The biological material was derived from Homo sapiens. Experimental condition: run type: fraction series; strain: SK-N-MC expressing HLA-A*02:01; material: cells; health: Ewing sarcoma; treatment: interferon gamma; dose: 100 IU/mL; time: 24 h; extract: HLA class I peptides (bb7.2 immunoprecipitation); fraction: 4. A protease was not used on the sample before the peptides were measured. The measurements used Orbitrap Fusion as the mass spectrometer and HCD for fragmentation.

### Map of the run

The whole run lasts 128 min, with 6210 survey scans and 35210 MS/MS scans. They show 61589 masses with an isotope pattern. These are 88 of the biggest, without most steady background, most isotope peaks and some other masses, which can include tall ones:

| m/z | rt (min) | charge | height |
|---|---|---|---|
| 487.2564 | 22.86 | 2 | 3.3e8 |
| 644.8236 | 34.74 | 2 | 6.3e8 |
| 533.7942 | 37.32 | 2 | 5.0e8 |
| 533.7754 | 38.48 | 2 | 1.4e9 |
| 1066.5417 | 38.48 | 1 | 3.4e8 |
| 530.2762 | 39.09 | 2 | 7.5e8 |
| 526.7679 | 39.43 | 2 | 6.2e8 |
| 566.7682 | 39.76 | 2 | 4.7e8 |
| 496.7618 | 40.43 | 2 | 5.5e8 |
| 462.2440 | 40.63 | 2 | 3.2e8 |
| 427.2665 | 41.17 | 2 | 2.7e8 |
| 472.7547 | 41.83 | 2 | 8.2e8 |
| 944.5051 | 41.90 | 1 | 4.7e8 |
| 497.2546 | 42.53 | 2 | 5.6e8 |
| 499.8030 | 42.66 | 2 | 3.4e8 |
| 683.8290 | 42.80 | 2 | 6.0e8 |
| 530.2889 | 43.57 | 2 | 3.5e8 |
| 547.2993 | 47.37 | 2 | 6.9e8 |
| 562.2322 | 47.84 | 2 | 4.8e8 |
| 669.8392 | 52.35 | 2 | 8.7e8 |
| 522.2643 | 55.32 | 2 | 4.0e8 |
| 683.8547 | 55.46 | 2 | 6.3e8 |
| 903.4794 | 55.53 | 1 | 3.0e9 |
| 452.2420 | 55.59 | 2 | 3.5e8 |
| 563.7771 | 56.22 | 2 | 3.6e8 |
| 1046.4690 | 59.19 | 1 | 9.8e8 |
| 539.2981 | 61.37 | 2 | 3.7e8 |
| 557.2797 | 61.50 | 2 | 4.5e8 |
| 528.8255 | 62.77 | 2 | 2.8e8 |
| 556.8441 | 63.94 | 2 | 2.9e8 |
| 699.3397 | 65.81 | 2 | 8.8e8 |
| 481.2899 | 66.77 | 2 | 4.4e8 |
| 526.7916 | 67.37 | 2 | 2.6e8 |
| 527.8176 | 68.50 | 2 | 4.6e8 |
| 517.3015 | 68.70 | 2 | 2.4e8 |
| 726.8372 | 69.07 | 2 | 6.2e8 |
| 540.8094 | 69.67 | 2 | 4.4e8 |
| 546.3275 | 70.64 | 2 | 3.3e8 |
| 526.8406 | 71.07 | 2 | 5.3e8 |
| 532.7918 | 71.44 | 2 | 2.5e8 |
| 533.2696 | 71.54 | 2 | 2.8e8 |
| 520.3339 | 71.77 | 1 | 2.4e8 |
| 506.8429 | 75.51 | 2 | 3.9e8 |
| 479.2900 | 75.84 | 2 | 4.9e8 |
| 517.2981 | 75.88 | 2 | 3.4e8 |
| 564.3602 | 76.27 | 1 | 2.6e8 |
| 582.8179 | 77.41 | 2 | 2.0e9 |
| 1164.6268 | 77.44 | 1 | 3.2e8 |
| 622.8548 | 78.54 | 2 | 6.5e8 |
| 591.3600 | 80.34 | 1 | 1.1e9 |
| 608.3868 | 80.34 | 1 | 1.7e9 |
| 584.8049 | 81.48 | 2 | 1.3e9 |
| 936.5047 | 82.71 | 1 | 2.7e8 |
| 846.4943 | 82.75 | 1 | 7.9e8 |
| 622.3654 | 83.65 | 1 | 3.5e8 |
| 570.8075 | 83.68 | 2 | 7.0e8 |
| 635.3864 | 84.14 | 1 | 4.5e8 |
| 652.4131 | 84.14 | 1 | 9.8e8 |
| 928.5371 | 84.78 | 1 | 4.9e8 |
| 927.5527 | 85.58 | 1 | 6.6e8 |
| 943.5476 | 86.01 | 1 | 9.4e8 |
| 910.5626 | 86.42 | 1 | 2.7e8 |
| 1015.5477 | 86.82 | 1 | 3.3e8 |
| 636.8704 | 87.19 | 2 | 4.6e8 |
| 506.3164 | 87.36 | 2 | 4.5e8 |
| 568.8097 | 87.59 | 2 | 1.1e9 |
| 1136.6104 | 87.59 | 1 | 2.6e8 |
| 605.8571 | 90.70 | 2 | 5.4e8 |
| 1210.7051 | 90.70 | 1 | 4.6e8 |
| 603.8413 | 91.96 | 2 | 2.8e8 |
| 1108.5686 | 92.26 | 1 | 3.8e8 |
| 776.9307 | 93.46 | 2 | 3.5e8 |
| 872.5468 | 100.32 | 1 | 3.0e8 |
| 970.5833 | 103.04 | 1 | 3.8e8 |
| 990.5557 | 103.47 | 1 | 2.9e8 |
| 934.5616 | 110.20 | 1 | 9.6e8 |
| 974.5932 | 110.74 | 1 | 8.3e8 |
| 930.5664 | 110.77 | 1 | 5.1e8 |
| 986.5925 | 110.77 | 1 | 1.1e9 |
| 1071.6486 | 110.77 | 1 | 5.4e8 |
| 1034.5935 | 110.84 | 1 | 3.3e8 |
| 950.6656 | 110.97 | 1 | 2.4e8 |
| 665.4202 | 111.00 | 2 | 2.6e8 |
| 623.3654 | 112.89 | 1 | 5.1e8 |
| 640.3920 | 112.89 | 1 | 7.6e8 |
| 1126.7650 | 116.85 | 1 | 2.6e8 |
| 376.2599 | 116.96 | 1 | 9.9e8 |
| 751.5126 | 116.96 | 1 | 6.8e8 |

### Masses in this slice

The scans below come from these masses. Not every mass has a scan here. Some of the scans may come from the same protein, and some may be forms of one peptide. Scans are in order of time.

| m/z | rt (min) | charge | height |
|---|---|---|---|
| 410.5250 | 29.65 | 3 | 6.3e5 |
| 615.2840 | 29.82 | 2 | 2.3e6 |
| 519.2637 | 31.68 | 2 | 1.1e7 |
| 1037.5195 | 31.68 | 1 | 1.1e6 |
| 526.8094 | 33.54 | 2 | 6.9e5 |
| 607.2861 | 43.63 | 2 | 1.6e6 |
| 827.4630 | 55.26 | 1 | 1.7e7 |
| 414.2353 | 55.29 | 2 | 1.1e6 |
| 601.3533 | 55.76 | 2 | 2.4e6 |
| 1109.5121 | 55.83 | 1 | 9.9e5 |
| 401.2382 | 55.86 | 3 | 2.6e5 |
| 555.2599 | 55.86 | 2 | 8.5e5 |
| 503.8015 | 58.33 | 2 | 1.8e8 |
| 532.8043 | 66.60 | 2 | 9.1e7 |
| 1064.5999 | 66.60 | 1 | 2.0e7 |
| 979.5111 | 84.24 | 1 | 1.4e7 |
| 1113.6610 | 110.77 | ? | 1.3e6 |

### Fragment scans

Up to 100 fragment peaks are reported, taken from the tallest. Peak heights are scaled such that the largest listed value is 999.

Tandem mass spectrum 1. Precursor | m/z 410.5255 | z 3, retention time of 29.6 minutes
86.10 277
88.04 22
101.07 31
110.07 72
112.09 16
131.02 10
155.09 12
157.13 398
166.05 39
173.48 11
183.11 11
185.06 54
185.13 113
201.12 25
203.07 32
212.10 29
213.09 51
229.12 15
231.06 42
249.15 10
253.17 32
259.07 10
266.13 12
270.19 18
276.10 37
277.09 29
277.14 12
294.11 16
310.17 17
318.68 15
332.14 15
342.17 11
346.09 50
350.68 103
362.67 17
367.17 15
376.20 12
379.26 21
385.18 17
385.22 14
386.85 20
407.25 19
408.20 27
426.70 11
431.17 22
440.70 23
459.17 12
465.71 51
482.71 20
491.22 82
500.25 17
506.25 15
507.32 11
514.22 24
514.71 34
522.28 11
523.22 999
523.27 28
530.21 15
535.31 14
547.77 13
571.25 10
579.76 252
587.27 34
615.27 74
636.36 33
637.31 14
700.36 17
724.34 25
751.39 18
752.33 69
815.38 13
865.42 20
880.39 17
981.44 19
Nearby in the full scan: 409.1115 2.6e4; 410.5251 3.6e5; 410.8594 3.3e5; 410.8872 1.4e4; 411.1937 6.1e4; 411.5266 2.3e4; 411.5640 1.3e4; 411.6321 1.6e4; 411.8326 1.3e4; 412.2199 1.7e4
Rank 1: ALDDDIRHQM(ox)
How sure: 99%
From: LIX1-like protein (LIX1L, Q8IVB5)
Peak annotations:
166.05 y1
294.11 y2
431.17 y3
587.27 y4
700.36 y5
350.68 y5^2+
815.38 y6
408.20 y6^2+
465.71 y7^2+
523.22 y8^2+
579.76 y9^2+
386.85 y9^3+
185.13 b2
530.21 b5
276.10 y2-H2O
277.09 y2-NH3
367.17 y3-CH4SO
636.36 y5-CH4SO
318.68 y5-CH4SO^2+
342.17 y5-NH3^2+
751.39 y6-CH4SO
376.20 y6-CH4SO^2+
981.44 y8-CH4SO
491.22 y8-CH4SO^2+
514.22 y8-H2O^2+
514.71 y8-NH3^2+
547.77 y9-CH4SO^2+
571.25 y9-NH3^2+
157.13 a2
201.12 int(LD-CO)
203.07 int(DD-CO)
229.12 int(LD)
231.06 int(DD)
266.13 int(HQ)
270.19 int(IR)
346.09 int(DDD)
385.22 int(DIR)
407.25 int(IRH)
459.17 int(LDDD)
500.25 int(DDIR)
522.28 int(DIRH)
535.31 int(IRHQ)
86.10 Imm-L/I
88.04 Imm-D
101.07 Imm-Q
110.07 Imm-H
112.09 Imm-R-NH3

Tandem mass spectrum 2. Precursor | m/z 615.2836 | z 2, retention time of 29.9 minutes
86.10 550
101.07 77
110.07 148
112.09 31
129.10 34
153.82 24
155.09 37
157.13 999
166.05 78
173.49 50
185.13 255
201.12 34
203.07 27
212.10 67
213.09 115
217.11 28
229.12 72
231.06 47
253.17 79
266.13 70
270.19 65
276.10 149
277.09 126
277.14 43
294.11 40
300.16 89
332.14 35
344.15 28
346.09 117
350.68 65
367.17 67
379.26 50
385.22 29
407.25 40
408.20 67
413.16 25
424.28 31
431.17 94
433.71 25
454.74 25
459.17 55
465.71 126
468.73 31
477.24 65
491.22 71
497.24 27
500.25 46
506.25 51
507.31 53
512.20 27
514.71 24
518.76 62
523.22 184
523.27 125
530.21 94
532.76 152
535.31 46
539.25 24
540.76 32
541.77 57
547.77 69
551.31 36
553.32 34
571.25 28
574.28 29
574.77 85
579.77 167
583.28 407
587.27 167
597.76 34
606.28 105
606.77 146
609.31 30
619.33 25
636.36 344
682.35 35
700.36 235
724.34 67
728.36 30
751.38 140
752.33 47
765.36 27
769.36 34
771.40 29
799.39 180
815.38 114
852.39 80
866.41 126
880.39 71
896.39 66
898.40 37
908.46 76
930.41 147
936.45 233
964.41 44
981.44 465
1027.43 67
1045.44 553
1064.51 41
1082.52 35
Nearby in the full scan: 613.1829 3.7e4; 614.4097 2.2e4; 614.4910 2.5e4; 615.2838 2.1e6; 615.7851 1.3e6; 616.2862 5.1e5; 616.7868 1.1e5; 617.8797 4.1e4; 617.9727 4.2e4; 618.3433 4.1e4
The same neutral mass as scan 1, at another charge and at about the same time. Recurring here: that scan's y4, y5, y5^2+, y6, y6^2+, y7^2+, y8^2+ and y9^2+.
Rank 1: ALDDDIRHQM(ox)
How sure: 99%
From: LIX1-like protein (LIX1L, Q8IVB5)
Peak annotations:
166.05 y1
294.11 y2
431.17 y3
587.27 y4
700.36 y5
350.68 y5^2+
815.38 y6
408.20 y6^2+
930.41 y7
465.71 y7^2+
1045.44 y8
523.22 y8^2+
579.77 y9^2+
185.13 b2
300.16 b3
530.21 b5
799.39 b7
936.45 b8
468.73 b8^2+
1064.51 b9
532.76 b9^2+
276.10 y2-H2O
277.09 y2-NH3
367.17 y3-CH4SO
523.27 y4-CH4SO
636.36 y5-CH4SO
751.38 y6-CH4SO
866.41 y7-CH4SO
433.71 y7-CH4SO^2+
981.44 y8-CH4SO
1027.43 y8-H2O
491.22 y8-CH4SO^2+
514.71 y8-NH3^2+
547.77 y9-CH4SO^2+
571.25 y9-NH3^2+
512.20 b5-H2O
157.13 a2
771.40 a7
908.46 a8
583.28 precursor-CH4SO^2+
606.28 precursor-H2O^2+
606.77 precursor-NH3^2+
201.12 int(LD-CO)
203.07 int(DD-CO)
229.12 int(LD)
231.06 int(DD)
266.13 int(HQ)
270.19 int(IR)
344.15 int(LDD)
346.09 int(DDD)
385.22 int(DIR)
407.25 int(IRH)
459.17 int(LDDD)
500.25 int(DDIR)
535.31 int(IRHQ)
86.10 Imm-L/I
101.07 Imm-Q
110.07 Imm-H
112.09 Imm-R-NH3

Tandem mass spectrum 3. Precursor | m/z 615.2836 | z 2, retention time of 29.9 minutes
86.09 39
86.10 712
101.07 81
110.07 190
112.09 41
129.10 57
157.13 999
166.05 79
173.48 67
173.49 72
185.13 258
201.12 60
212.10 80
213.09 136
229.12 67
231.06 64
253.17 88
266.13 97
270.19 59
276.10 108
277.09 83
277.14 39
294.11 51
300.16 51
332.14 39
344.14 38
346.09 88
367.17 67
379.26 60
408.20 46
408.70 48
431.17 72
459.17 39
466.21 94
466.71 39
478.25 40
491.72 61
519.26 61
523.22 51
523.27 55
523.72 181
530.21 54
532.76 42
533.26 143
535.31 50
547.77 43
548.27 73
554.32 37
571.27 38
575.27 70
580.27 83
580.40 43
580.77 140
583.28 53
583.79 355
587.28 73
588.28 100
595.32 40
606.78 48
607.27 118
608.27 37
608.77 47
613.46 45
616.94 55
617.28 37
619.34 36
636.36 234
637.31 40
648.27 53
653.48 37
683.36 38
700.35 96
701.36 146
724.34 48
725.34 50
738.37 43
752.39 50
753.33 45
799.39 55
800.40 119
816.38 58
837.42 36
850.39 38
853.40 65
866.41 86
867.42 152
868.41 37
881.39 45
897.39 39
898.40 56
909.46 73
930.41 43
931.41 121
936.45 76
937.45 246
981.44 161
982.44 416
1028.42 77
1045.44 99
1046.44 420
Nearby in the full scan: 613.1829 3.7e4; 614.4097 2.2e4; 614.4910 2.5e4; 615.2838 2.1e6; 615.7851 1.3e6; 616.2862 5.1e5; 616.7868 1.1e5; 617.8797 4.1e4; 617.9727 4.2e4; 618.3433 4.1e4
Same precursor as scan 2 and at about the same time. Recurring here: that scan's y2, y3, y4, y5, y6^2+, y7, y8 and y8^2+.
Rank 1: ALDDDIRHQM(ox)
How sure: 99%
From: LIX1-like protein (LIX1L, Q8IVB5)
Peak annotations:
166.05 y1
294.11 y2
431.17 y3
587.28 y4
700.35 y5
408.20 y6^2+
930.41 y7
1045.44 y8
523.22 y8^2+
185.13 b2
300.16 b3
530.21 b5
799.39 b7
936.45 b8
532.76 b9^2+
276.10 y2-H2O
277.09 y2-NH3
367.17 y3-CH4SO
523.27 y4-CH4SO
636.36 y5-CH4SO
866.41 y7-CH4SO
981.44 y8-CH4SO
1028.42 y8-NH3
157.13 a2
583.28 precursor-CH4SO^2+
344.14 int(LDD)
346.09 int(DDD)
459.17 int(LDDD)
535.31 int(IRHQ)
86.10 Imm-L/I
101.07 Imm-Q
110.07 Imm-H
112.09 Imm-R-NH3
408.70 y6^2+ 13C

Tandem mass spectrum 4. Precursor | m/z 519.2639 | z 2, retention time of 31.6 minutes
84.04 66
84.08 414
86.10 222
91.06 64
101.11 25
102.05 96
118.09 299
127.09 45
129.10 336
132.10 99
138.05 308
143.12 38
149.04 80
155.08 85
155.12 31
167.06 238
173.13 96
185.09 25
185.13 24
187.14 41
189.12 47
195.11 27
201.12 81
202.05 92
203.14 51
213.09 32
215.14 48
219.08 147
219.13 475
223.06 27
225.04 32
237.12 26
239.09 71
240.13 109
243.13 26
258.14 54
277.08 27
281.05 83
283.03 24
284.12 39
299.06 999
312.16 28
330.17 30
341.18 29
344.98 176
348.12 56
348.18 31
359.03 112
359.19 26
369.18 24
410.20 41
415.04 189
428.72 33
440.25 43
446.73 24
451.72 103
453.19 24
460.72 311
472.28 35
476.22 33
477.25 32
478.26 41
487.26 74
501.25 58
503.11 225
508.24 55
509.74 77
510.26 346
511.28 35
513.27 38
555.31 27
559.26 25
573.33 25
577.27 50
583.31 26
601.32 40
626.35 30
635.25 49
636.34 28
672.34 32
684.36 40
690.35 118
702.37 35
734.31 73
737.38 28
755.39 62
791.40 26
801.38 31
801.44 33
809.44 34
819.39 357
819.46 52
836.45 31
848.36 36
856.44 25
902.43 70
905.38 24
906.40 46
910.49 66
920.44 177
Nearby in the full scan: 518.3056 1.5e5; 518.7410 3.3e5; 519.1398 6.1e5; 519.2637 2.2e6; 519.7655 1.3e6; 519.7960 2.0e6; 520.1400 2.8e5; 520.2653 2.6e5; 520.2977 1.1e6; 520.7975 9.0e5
Rank 1: SLGTLAM(ox)ETV
How sure: 99%
From: GEM-interacting protein (GMIP, Q9P107)
Peak annotations:
118.09 y1
219.13 y2
348.18 y3
201.12 b2
258.14 b3
359.19 b4
472.28 b5
690.35 b7
819.39 b8
920.44 b9
330.17 y3-H2O
240.13 b3-H2O
341.18 b4-H2O
626.35 b7-CH4SO
672.34 b7-H2O
755.39 b8-CH4SO
801.38 b8-H2O
856.44 b9-CH4SO
902.43 b9-H2O
173.13 a2
791.40 a8
487.26 precursor-CH4SO^2+
510.26 precursor-H2O^2+
348.12 int(AM(ox)E)
84.04 Imm-E-H2O
86.10 Imm-L/I
102.05 Imm-E
Probably co-isolated: KTYDKTVAL/2 at m/z 519.80, with y1 132.10, y2 203.14, b4 508.24, b5 636.34, b6 737.38, y7 809.44, b7 836.45, y8 910.49

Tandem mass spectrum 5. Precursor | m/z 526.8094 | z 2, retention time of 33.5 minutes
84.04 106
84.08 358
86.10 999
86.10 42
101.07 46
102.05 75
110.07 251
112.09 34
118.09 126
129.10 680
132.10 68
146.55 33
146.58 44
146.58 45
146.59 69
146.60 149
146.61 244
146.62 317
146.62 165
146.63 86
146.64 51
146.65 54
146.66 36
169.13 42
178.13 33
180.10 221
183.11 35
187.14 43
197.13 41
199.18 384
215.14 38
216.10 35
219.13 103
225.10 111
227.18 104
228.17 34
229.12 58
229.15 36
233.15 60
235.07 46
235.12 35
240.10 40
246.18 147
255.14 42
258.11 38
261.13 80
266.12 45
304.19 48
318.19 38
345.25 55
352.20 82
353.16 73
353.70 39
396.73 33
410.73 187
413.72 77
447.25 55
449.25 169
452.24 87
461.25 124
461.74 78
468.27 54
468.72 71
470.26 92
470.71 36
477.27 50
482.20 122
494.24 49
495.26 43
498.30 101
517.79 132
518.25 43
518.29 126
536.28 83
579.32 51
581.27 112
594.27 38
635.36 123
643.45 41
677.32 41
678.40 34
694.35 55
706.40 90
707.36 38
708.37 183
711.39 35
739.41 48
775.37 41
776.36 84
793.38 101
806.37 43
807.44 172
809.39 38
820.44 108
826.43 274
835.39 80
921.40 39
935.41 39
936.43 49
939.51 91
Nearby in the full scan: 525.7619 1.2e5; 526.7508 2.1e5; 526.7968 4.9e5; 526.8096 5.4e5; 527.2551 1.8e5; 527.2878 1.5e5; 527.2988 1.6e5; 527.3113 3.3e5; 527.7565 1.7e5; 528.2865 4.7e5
Rank 1: LLSHQEVKV
How sure: 99%
From: Importin subunit alpha-4 (KPNA3, O00505) (or a close relative)
Peak annotations:
118.09 y1
246.18 y2
345.25 y3
739.41 y6
413.72 y7^2+
227.18 b2
579.32 b5
708.37 b6
807.44 b7
468.27 b8^2+
228.17 y2-H2O
229.15 y2-NH3
199.18 a2
353.16 int(SHQ)
482.20 int(SHQE)
494.24 int(HQEV)
84.04 Imm-E-H2O
84.08 Imm-K-NH3
86.10 Imm-L/I
101.07 Imm-Q
102.05 Imm-E
110.07 Imm-H
Probably co-isolated: LLDRHANTI/2 at m/z 526.80, with y1 132.10, y2 233.15, b4 498.30, b5 635.36, b6 706.40, y6 711.39, b7 820.44, y8 939.51

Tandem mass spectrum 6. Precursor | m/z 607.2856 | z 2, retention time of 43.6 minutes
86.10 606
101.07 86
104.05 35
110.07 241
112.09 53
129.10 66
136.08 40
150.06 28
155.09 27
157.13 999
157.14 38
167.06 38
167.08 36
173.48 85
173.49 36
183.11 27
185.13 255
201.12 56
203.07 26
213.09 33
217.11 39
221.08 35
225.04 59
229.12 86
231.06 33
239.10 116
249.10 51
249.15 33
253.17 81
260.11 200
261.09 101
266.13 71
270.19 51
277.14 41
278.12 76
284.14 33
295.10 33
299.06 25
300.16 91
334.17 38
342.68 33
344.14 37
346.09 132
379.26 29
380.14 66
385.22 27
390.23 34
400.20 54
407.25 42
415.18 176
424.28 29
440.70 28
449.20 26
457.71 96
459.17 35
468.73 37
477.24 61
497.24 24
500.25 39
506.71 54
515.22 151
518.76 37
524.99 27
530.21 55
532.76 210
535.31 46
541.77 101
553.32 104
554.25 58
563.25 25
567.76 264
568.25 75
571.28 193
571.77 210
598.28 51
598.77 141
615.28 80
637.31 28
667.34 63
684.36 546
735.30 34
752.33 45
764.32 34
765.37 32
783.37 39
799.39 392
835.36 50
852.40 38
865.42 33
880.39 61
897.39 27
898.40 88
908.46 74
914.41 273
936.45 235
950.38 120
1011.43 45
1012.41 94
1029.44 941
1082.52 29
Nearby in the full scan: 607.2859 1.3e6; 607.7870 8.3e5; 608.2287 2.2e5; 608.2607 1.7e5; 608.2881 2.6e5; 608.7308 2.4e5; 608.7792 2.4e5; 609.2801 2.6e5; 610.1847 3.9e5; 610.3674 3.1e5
Compared with scan 2, the neutral mass is about 16.00 Da lighter. The peaks in common include scan 2's b2, b3, b5, b7, b8, b8^2+ and b9^2+. Moved by the same mass, divided by the ion's charge: scan 2's y1 to 150.06, y2 to 278.12, y4 to 571.28, y5 to 684.36, y5^2+ to 342.68.
Rank 1: ALDDDIRHQM
How sure: 99%
From: LIX1-like protein (LIX1L, Q8IVB5)
Peak annotations:
150.06 y1
278.12 y2
571.28 y4
684.36 y5
342.68 y5^2+
914.41 y7
457.71 y7^2+
1029.44 y8
515.22 y8^2+
571.77 y9^2+
185.13 b2
300.16 b3
530.21 b5
799.39 b7
400.20 b7^2+
936.45 b8
468.73 b8^2+
532.76 b9^2+
260.11 y2-H2O
261.09 y2-NH3
554.25 y4-NH3
667.34 y5-NH3
334.17 y5-NH3^2+
897.39 y7-NH3
449.20 y7-NH3^2+
1011.43 y8-H2O
1012.41 y8-NH3
506.71 y8-NH3^2+
563.25 y9-NH3^2+
157.13 a2
908.46 a8
598.28 precursor-H2O^2+
598.77 precursor-NH3^2+
201.12 int(LD-CO)
203.07 int(DD-CO)
229.12 int(LD)
231.06 int(DD)
266.13 int(HQ)
270.19 int(IR)
344.14 int(LDD)
346.09 int(DDD)
385.22 int(DIR)
407.25 int(IRH)
459.17 int(LDDD)
500.25 int(DDIR)
535.31 int(IRHQ)
86.10 Imm-L/I
101.07 Imm-Q
104.05 Imm-M
110.07 Imm-H
112.09 Imm-R-NH3

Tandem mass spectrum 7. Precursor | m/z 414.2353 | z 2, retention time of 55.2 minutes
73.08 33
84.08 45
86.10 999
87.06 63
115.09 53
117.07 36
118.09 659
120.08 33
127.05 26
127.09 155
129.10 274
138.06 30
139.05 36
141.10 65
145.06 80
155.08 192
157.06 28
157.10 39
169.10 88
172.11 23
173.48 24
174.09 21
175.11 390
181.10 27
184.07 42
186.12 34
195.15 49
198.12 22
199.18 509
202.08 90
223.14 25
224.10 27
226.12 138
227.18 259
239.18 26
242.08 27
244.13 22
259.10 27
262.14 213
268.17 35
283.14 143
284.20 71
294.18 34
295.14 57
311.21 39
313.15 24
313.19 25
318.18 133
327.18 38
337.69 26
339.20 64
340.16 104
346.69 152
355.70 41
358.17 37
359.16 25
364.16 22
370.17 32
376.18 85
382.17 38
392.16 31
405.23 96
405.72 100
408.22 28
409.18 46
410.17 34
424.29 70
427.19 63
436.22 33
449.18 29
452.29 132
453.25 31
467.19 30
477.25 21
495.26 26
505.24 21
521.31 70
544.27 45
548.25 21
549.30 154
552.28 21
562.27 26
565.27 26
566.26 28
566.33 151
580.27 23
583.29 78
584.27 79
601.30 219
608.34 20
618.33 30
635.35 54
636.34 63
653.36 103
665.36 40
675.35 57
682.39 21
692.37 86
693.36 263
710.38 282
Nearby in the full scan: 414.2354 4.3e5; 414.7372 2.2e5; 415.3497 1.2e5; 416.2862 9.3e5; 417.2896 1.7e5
Rank 1: LLGPANSGV
How sure: 99%
From: Nucleoside diphosphate kinase homolog 7 (NME7, Q9Y5B8)
Peak annotations:
118.09 y1
175.11 y2
262.14 y3
376.18 y4
544.27 y6
601.30 y7
227.18 b2
284.20 b3
452.29 b5
566.33 b6
653.36 b7
710.38 b8
157.10 y2-H2O
244.13 y3-H2O
358.17 y4-H2O
359.16 y4-NH3
583.29 y7-H2O
584.27 y7-NH3
549.30 b6-NH3
635.35 b7-H2O
636.34 b7-NH3
692.37 b8-H2O
693.36 b8-NH3
199.18 a2
424.29 a5
682.39 a8
405.23 precursor-H2O^2+
405.72 precursor-NH3^2+
117.07 int(SG-CO)
127.05 int(SG-H2O)
127.09 int(GP-CO)
141.10 int(PA-CO)
145.06 int(SG)
155.08 int(GP)
169.10 int(PA)
174.09 int(NS-CO)
184.07 int(NS-H2O)
202.08 int(NS)
226.12 int(GPA)
259.10 int(NSG)
268.17 int(LGP)
283.14 int(PAN)
339.20 int(LGPA)
340.16 int(GPAN)
370.17 int(PANS)
427.19 int(PANSG)
86.10 Imm-L/I
87.06 Imm-N

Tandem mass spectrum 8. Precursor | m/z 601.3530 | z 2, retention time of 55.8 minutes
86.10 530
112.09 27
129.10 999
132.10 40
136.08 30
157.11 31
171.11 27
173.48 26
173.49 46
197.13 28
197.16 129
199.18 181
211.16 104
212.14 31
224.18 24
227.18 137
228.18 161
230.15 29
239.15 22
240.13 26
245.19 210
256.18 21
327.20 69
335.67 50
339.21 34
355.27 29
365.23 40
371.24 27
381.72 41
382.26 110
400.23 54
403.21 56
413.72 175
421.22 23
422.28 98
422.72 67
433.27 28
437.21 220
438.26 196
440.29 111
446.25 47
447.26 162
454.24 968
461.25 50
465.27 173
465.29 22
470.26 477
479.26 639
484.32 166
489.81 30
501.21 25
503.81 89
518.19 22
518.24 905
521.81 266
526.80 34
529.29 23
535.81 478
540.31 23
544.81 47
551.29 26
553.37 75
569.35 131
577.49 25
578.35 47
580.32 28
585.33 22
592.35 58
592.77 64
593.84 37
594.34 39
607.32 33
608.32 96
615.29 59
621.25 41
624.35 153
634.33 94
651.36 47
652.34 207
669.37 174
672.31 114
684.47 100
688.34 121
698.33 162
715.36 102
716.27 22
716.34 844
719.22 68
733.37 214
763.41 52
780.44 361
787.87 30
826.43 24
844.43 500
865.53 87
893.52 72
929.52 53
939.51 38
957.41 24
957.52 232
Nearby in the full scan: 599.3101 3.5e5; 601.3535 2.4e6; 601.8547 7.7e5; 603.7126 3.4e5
Rank 1: RVM(ox)DPTKILI
How sure: 99%
From: PAN2-PAN3 deadenylation complex subunit PAN3 (PAN3, Q58A45)
Peak annotations:
132.10 y1
245.19 y2
684.47 y6
256.18 b2
403.21 b3
518.24 b4
615.29 b5
716.34 b6
844.43 b7
422.72 b7^2+
957.52 b8
479.26 b8^2+
535.81 b9^2+
227.18 y2-H2O
239.15 b2-NH3
339.21 b3-CH4SO
454.24 b4-CH4SO
501.21 b4-NH3
551.29 b5-CH4SO
652.34 b6-CH4SO
698.33 b6-H2O
780.44 b7-CH4SO
826.43 b7-H2O
413.72 b7-H2O^2+
893.52 b8-CH4SO
939.51 b8-H2O
470.26 b8-H2O^2+
526.80 b9-H2O^2+
228.18 a2
688.34 a6
929.52 a8
569.35 precursor-CH4SO^2+
592.35 precursor-H2O^2+
212.14 int(TK-H2O)
230.15 int(TK)
327.20 int(PTK)
355.27 int(KIL)
440.29 int(PTKI)
553.37 int(PTKIL)
86.10 Imm-L/I
112.09 Imm-R-NH3

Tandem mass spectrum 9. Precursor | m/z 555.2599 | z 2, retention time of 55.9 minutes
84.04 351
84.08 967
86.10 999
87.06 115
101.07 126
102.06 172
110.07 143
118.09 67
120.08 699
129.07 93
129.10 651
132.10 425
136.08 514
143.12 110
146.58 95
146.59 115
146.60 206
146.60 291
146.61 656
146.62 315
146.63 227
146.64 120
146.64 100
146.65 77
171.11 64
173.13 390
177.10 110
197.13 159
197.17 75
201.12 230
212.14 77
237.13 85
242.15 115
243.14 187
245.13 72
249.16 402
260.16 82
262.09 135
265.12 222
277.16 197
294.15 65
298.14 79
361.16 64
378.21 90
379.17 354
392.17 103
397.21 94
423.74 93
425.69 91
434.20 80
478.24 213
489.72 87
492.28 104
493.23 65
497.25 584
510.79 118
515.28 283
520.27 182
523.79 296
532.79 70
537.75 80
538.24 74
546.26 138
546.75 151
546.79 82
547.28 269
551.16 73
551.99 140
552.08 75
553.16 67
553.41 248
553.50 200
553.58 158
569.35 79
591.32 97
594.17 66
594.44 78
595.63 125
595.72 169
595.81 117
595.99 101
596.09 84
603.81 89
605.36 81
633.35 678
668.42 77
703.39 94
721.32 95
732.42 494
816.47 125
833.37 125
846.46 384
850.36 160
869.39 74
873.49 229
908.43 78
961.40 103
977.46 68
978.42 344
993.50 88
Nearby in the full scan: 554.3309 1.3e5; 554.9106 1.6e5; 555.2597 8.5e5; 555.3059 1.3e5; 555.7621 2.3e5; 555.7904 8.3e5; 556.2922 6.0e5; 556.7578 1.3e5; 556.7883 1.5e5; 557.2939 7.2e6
Rank 1: YLTDGGNEQI
How sure: 99%
From: Importin subunit alpha-4 (KPNA3, O00505)
Peak annotations:
132.10 y1
260.16 y2
833.37 y8
277.16 b2
378.21 b3
493.23 b4
721.32 b7
850.36 b8
978.42 b9
242.15 y2-H2O
243.14 y2-NH3
961.40 b9-NH3
249.16 a2
546.26 precursor-H2O^2+
546.75 precursor-NH3^2+
84.04 Imm-E-H2O
86.10 Imm-L/I
87.06 Imm-N
101.07 Imm-Q
102.06 Imm-E
136.08 Imm-Y

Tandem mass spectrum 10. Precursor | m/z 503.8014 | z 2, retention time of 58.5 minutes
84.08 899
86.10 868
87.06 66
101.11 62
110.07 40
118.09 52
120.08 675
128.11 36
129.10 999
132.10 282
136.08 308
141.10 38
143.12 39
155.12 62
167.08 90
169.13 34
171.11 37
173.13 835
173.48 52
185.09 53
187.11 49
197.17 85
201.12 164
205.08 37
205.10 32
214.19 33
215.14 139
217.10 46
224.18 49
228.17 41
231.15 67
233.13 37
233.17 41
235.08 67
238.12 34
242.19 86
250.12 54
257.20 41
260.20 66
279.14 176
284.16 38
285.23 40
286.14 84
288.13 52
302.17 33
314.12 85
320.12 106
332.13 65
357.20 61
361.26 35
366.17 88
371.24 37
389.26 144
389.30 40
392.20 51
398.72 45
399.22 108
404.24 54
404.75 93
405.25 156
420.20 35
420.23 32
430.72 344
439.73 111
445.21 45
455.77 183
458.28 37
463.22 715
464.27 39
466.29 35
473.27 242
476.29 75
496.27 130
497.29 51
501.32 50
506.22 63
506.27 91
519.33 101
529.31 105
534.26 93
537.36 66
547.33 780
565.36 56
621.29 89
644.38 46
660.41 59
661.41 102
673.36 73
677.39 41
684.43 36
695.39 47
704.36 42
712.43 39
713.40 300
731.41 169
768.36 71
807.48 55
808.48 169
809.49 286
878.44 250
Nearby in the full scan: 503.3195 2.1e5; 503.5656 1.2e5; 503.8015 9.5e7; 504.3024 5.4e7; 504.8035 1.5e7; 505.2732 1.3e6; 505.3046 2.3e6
Rank 1: no reliable match

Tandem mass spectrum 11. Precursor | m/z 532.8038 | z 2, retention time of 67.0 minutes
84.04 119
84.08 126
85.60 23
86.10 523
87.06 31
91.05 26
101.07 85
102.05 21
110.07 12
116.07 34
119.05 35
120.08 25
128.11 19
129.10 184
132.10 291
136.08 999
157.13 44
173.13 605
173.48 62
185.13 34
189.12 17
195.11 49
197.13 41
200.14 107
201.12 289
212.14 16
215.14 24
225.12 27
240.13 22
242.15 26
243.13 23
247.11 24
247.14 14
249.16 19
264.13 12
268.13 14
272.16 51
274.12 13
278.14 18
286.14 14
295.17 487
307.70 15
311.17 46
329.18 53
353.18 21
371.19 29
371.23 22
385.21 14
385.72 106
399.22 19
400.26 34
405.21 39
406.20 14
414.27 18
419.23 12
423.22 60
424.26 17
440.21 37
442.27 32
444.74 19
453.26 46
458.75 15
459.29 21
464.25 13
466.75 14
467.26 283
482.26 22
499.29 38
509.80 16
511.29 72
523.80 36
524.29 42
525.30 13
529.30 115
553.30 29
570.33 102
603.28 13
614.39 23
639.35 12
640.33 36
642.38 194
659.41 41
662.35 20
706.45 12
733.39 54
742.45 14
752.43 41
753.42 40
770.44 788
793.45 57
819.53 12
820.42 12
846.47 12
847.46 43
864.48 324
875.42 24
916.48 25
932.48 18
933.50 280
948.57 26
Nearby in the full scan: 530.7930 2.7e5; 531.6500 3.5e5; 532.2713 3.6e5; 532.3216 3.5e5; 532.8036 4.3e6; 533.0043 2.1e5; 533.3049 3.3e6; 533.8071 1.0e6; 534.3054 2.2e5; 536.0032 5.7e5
Rank 1: SLAKEIQYL
How sure: 99%
From: Cyclic AMP-dependent transcription factor ATF-4 (ATF4, P18848)
Peak annotations:
132.10 y1
295.17 y2
423.22 y3
793.45 y6
864.48 y7
201.12 b2
272.16 b3
400.26 b4
529.30 b5
642.38 b6
770.44 b7
385.72 b7^2+
933.50 b8
467.26 b8^2+
405.21 y3-H2O
406.20 y3-NH3
846.47 y7-H2O
847.46 y7-NH3
511.29 b5-H2O
752.43 b7-H2O
753.42 b7-NH3
916.48 b8-NH3
458.75 b8-NH3^2+
173.13 a2
614.39 a6
742.45 a7
523.80 precursor-H2O^2+
524.29 precursor-NH3^2+
157.13 int(LA-CO)
185.13 int(LA)
200.14 int(AK)
215.14 int(EI-CO)
225.12 int(EI-H2O)
242.15 int(IQ)
243.13 int(EI)
311.17 int(AKE-H2O)
329.18 int(AKE)
353.18 int(EIQ-H2O)
371.19 int(EIQ)
371.23 int(KEI)
442.27 int(LAKE)
499.29 int(KEIQ)
84.04 Imm-E-H2O
84.08 Imm-K-NH3
86.10 Imm-L/I
101.07 Imm-Q
102.05 Imm-E
136.08 Imm-Y

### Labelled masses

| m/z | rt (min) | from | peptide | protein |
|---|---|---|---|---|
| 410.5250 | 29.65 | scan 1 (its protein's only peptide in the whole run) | ALDDDIRHQM(ox) | LIX1L (rests on one peptide) |
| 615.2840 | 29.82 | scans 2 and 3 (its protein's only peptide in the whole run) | ALDDDIRHQM(ox) | LIX1L (rests on one peptide) |
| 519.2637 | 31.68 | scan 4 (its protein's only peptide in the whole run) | SLGTLAM(ox)ETV | GMIP (rests on one peptide) |
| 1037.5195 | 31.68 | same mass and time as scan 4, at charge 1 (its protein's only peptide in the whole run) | SLGTLAM(ox)ETV | GMIP (rests on one peptide) |
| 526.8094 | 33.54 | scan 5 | LLSHQEVKV | KPNA3 (or a close relative) |
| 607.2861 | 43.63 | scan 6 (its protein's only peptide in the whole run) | ALDDDIRHQM | LIX1L (rests on one peptide) |
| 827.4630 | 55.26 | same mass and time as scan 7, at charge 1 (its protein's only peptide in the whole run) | LLGPANSGV | NME7 (rests on one peptide) |
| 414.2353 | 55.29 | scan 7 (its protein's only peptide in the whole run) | LLGPANSGV | NME7 (rests on one peptide) |
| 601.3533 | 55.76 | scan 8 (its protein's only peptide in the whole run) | RVM(ox)DPTKILI | PAN3 (rests on one peptide) |
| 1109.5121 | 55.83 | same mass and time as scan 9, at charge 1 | YLTDGGNEQI | KPNA3 |
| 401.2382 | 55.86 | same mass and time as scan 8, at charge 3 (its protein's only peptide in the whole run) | RVM(ox)DPTKILI | PAN3 (rests on one peptide) |
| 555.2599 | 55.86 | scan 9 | YLTDGGNEQI | KPNA3 |
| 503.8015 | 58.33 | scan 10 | unlabelled | - |
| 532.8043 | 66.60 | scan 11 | SLAKEIQYL | ATF4 |
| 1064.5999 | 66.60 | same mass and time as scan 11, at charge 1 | SLAKEIQYL | ATF4 |
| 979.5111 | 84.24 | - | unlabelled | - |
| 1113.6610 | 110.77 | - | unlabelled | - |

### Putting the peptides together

- Scans 5 and 9: 2 peptides of Importin subunit alpha-4 (KPNA3, O00505). These scans cover residues 268-277 and 292-300 of its 521 residues. 1 of the peptides could also come from a close relative.